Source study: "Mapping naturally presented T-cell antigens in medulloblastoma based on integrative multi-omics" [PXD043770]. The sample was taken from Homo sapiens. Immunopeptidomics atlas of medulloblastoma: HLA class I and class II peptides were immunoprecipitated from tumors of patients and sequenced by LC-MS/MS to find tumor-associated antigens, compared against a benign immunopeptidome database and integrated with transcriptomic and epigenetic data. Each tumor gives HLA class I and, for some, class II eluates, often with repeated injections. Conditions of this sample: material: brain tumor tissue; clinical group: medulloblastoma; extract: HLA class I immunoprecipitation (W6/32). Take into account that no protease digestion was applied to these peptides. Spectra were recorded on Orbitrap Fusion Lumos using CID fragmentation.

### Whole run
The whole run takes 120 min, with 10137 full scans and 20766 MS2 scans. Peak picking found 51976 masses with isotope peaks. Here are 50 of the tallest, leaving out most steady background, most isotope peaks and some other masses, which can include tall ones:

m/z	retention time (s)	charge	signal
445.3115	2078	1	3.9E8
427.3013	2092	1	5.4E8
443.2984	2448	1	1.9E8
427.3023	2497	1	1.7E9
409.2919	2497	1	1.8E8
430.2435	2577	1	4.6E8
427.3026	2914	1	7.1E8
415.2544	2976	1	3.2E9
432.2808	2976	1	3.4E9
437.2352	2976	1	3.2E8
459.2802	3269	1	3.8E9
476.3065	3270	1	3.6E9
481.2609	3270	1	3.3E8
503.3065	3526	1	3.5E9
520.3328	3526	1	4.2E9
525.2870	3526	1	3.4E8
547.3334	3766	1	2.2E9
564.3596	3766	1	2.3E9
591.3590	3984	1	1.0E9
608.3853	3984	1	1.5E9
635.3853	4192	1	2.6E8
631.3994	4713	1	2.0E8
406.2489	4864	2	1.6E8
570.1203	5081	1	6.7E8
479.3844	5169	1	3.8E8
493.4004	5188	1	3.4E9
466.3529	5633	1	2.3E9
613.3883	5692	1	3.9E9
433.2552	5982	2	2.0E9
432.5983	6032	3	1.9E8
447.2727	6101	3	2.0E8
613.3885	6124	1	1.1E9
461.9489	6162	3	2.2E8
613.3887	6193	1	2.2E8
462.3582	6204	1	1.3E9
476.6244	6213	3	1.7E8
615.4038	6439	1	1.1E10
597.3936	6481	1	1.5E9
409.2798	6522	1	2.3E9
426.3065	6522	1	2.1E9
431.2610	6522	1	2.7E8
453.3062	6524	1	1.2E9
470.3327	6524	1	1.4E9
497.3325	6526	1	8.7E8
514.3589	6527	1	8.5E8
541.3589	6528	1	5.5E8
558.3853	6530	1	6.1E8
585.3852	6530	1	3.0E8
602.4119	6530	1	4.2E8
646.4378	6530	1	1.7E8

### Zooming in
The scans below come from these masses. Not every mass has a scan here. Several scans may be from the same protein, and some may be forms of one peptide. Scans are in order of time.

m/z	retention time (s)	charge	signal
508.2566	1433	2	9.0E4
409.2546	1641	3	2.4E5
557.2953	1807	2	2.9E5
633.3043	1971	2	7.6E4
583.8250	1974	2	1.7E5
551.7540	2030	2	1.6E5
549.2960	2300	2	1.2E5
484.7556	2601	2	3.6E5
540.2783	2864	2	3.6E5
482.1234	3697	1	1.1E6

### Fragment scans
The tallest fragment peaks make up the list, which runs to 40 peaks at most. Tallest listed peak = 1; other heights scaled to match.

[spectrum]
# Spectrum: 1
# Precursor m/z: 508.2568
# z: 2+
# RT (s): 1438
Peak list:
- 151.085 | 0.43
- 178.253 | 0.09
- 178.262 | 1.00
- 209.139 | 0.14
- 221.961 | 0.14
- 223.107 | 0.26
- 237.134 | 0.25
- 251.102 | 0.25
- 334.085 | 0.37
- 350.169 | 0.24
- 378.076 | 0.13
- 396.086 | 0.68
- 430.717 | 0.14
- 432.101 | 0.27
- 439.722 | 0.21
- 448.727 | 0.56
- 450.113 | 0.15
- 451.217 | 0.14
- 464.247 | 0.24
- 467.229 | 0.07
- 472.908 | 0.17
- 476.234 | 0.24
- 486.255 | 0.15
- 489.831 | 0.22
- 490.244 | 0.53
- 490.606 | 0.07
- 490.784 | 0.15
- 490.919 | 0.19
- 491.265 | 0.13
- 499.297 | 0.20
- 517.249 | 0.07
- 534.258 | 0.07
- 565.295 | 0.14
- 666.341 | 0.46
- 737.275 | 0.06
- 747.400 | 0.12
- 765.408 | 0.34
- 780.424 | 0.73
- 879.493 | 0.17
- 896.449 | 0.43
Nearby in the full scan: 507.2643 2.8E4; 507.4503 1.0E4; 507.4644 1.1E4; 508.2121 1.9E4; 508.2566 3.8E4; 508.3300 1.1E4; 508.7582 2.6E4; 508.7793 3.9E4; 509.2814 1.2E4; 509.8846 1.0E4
Explained peaks:
- y4, 464.247
- y5, 565.295
- y6, 666.341
- y7, 765.408
- b2, 251.102
- b3, 350.169
- b4, 451.217
- b8, 896.449
- b8^2+, 448.727
- y7-18, 747.400
- b5-18, 534.258
- b8-18^2+, 439.722
- a2, 223.107
Interpretation: SYVTTSTRT
Probability: 0.99
Source protein: Vimentin (VIM, P08670)

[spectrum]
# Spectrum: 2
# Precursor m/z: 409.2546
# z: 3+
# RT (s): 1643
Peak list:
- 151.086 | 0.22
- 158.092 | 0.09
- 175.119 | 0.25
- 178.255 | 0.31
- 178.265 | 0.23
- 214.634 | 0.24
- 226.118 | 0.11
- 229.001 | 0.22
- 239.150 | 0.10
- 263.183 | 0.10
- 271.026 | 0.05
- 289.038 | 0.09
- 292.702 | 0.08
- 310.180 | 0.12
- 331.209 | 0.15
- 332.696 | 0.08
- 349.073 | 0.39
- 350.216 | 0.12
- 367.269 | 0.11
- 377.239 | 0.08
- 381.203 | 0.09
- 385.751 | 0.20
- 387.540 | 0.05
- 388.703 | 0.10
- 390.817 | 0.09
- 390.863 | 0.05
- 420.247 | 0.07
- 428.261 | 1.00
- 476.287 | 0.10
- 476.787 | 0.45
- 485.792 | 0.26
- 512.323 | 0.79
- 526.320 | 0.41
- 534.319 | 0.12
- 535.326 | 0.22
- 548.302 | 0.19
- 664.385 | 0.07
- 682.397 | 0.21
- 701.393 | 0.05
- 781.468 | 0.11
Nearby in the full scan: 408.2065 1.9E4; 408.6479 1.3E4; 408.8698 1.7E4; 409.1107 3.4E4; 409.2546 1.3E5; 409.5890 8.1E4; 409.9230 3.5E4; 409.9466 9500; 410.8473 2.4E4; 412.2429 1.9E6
Explained peaks:
- y1, 175.119
- y3, 331.209
- y4, 428.261
- y4^2+, 214.634
- y7, 701.393
- y9^2+, 485.792
- b4^2+, 263.183
- b6^2+, 350.216
- b9^2+, 476.787
- b10^2+, 526.320
- y1-17, 158.092
- y8-18^2+, 420.247
- b2-17, 239.150
- b6-17, 682.397
- b7-17, 781.468
Interpretation: VRLRSSVPGVR
Probability: 0.99
Source protein: Vimentin (VIM, P08670)

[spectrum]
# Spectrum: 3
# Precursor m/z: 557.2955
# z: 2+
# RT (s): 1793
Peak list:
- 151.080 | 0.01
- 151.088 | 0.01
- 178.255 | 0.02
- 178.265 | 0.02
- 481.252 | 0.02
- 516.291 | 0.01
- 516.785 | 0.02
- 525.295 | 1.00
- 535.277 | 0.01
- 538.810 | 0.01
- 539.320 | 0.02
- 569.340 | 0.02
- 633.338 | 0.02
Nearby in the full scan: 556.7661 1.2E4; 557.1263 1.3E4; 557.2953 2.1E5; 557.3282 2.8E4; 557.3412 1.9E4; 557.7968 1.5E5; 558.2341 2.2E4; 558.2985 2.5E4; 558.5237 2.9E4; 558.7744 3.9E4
Explained peaks:
- y5, 633.338
- b4, 481.252
- y5-64, 569.340
- precursor-64^2+, 525.295
Interpretation: [Gln->pyro-Glu]-QVNRPLTM[Oxidation]R
Probability: 0.60
Runners-up: something unlisted (0.40)
Source protein: Erythroid transcription factor (GATA1, P15976), if the peptide is right

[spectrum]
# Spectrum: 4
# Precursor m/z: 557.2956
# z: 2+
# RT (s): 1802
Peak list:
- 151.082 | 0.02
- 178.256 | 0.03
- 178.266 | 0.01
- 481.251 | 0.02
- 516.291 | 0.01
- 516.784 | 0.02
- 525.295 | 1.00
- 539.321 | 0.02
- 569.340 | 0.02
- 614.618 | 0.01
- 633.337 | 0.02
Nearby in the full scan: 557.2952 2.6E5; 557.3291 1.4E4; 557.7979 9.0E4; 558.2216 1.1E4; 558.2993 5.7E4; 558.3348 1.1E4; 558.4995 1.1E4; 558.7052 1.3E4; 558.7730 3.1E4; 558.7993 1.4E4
Explained peaks:
- y5, 633.337
- b4, 481.251
- y5-64, 569.340
- precursor-64^2+, 525.295
Interpretation: [Gln->pyro-Glu]-QVNRPLTM[Oxidation]R
Probability: 0.60
Runners-up: something unlisted (0.40)
Source protein: Erythroid transcription factor (GATA1, P15976), if the peptide is right

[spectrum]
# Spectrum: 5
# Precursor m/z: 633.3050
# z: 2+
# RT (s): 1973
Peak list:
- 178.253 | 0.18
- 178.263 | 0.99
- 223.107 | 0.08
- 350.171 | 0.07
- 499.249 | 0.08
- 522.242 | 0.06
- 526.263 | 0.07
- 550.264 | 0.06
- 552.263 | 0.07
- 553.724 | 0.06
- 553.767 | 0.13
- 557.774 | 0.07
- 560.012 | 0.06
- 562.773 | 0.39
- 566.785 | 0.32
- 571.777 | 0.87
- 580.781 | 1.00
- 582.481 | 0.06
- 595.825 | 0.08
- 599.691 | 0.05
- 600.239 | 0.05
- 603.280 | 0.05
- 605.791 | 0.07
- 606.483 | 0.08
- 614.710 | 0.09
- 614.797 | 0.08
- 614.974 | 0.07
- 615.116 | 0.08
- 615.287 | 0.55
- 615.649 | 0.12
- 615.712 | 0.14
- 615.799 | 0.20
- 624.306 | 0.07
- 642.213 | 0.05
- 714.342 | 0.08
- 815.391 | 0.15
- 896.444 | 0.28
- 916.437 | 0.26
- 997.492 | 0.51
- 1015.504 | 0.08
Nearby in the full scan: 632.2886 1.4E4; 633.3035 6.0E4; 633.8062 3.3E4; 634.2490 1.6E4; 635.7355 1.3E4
Compared with scan 1, the neutral mass is about 250.10 Da heavier. Shared peaks include that scan's b3 and b8. Shifted by that mass: scan 1's y4 to 714.342 (y6 here), y5 to 815.391 (y7 here), y6 to 916.437 (y8 here), y7 to 1015.504 (y9 here).
Explained peaks:
- y4, 526.263
- y6, 714.342
- y7, 815.391
- y8, 916.437
- y9, 1015.504
- b3, 350.171
- b5, 552.263
- b8, 896.444
- b9, 997.492
- b9^2+, 499.249
- b10^2+, 580.781
- b10-18^2+, 571.777
- a2, 223.107
- precursor-18^2+, 624.306
Interpretation: SYVTTSTRTYS
Probability: 0.99
Source protein: Vimentin (VIM, P08670)

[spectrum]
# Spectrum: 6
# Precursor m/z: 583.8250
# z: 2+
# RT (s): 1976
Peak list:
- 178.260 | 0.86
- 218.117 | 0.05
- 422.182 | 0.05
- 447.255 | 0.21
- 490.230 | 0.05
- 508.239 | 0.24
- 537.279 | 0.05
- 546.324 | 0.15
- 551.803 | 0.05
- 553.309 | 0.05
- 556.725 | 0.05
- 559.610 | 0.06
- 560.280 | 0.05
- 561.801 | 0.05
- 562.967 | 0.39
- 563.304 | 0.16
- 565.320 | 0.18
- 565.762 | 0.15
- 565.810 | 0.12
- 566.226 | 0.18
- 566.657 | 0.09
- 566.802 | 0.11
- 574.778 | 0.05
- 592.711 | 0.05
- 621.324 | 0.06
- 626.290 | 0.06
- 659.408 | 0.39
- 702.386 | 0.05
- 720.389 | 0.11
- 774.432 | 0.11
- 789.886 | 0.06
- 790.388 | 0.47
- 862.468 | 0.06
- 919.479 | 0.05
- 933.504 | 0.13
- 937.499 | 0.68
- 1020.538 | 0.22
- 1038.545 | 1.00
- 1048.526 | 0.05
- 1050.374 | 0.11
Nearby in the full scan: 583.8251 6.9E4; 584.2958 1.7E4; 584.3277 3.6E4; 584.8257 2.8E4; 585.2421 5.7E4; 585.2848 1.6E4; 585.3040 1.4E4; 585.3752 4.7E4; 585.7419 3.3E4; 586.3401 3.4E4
Explained peaks:
- y5, 447.255
- y6, 546.324
- y7, 659.408
- y8, 774.432
- y9, 937.499
- y10, 1038.545
- b4, 508.239
- b5, 621.324
- b6, 720.389
- b8, 862.468
- b9, 933.504
- b10, 1020.538
- y9-18, 919.479
- b4-18, 490.230
- b6-18, 702.386
Interpretation: KTYDLVAAASK
Probability: 0.99
Source protein: Guanylate cyclase soluble subunit beta-1 (GUCY1B1, Q02153)

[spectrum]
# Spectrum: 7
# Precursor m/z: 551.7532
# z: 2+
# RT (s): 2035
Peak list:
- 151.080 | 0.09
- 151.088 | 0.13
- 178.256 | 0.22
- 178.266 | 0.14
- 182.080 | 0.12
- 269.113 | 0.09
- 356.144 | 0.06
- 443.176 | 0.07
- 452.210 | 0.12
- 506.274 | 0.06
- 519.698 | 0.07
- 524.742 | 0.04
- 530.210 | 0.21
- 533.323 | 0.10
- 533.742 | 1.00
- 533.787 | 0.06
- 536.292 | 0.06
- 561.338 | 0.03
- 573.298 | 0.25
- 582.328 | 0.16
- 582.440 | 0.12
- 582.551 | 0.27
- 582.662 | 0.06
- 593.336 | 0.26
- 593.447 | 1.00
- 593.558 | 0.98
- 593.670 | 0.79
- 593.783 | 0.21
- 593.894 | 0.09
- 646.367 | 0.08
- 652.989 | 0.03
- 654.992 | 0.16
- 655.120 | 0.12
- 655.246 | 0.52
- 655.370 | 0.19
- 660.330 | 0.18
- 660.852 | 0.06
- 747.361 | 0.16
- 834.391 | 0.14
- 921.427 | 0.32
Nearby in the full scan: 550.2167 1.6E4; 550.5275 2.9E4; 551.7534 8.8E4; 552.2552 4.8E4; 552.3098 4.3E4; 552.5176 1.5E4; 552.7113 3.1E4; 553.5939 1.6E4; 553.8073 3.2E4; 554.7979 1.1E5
Explained peaks:
- y1, 182.080
- y2, 269.113
- y3, 356.144
- y4, 443.176
- y5, 530.210
- b5, 573.298
- b6, 660.330
- b7, 747.361
- b8, 834.391
- b9, 921.427
- b9-18^2+, 452.210
Interpretation: [Acetyl]-STRSVSSSSY
Probability: 0.99
Source protein: Vimentin (VIM, P08670)

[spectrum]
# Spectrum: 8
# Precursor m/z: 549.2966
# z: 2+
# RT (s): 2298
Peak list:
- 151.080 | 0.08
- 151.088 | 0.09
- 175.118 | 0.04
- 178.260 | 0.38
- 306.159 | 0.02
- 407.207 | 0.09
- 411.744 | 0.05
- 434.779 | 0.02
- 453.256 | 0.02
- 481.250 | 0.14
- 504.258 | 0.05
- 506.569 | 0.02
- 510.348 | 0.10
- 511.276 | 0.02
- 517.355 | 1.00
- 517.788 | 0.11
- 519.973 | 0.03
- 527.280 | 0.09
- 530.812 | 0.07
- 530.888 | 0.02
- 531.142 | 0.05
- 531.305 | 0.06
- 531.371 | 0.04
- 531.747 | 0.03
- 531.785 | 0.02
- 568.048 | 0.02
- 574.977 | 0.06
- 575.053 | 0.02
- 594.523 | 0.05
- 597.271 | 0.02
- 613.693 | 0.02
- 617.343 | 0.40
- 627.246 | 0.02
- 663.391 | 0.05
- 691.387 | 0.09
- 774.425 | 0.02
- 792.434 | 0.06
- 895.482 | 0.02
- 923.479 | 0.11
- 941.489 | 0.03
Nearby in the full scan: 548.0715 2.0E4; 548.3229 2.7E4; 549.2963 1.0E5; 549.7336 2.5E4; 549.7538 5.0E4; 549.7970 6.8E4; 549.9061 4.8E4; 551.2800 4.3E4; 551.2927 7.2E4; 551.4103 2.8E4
Explained peaks:
- y1, 175.118
- y2, 306.159
- y3, 407.207
- y5, 617.343
- b4, 481.250
- b6, 691.387
- b7, 792.434
- b8, 923.479
- b7-18, 774.425
- a4, 453.256
- a6, 663.391
- a8, 895.482
Interpretation: [Gln->pyro-Glu]-QVNRPLTMR
Probability: 0.99
Source protein: Erythroid transcription factor (GATA1, P15976)

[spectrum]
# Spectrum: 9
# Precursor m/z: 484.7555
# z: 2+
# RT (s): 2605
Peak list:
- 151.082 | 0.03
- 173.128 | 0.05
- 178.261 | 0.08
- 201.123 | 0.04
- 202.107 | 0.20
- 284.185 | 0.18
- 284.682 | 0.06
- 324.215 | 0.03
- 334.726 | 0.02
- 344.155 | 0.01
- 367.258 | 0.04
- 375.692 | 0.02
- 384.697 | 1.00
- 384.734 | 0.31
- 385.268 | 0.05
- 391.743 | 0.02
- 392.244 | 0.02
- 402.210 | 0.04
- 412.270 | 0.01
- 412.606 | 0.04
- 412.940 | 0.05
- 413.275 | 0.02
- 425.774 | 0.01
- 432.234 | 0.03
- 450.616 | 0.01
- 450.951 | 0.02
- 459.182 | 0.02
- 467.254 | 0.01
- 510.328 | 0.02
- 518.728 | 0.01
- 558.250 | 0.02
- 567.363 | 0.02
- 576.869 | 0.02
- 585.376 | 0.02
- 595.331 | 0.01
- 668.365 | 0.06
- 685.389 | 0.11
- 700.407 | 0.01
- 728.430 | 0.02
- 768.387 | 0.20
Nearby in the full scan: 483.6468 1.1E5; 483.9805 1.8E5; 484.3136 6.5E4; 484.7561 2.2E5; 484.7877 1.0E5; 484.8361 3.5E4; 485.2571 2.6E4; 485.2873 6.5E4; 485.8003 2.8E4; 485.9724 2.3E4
Explained peaks:
- y3, 344.155
- y4, 459.182
- y5, 558.250
- y7, 768.387
- y7^2+, 384.697
- b2, 201.123
- b5, 510.328
- b8^2+, 432.234
- y7-18^2+, 375.692
- a2, 173.128
Interpretation: SLPLVDTHS
Probability: 0.99
Source protein: Vimentin (VIM, P08670)

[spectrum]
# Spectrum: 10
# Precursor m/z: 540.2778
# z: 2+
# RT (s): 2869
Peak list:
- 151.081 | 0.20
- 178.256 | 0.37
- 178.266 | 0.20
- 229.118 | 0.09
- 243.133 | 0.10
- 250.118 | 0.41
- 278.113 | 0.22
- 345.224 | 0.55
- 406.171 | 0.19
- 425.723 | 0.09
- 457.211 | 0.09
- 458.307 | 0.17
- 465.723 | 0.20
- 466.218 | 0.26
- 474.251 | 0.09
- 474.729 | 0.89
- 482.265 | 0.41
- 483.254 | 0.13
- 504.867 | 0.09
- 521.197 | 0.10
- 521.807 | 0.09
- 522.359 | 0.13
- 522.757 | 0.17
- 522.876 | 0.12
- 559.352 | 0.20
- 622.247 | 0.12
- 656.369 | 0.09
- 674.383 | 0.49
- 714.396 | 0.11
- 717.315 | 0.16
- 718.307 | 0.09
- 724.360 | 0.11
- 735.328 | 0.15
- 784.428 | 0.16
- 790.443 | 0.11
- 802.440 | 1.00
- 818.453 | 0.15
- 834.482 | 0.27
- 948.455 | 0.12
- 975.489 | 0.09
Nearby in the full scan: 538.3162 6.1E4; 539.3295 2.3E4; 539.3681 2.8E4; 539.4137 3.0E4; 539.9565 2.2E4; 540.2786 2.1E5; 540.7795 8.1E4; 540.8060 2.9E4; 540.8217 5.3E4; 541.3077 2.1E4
Explained peaks:
- y3, 345.224
- y4, 458.307
- y5, 559.352
- y6, 674.383
- y7, 802.440
- y8^2+, 483.254
- b2, 278.113
- b3, 406.171
- b4, 521.197
- b5, 622.247
- b6, 735.328
- b8, 948.455
- b8^2+, 474.729
- y6-18, 656.369
- y7-18, 784.428
- y8-18^2+, 474.251
- b6-18, 717.315
- b6-17, 718.307
- b8-18^2+, 465.723
- b8-17^2+, 466.218
- a2, 250.118
Interpretation: NYQDTIGRL
Probability: 0.99
Source protein: Vimentin (VIM, P08670)

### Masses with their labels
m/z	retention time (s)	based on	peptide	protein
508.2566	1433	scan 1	SYVTTSTRT	VIM
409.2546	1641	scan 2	VRLRSSVPGVR	VIM
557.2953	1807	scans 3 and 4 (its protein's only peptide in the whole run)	[Gln->pyro-Glu]-QVNRPLTM[Oxidation]R (uncertain)	GATA1, if the peptide is right (rests on one peptide)
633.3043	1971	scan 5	SYVTTSTRTYS	VIM
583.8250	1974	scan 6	KTYDLVAAASK	GUCY1B1
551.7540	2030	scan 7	[Acetyl]-STRSVSSSSY	VIM
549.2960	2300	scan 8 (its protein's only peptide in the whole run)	[Gln->pyro-Glu]-QVNRPLTMR	GATA1 (rests on one peptide)
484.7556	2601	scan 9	SLPLVDTHS	VIM
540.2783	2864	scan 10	NYQDTIGRL	VIM
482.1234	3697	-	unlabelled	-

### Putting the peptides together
- Scans 1, 2, 5, 7, 9 and 10: 6 peptides of Vimentin (VIM, P08670). These scans cover residues 2-11, 29-39, 68-78, 357-365 and 430-438 of its 466 residues.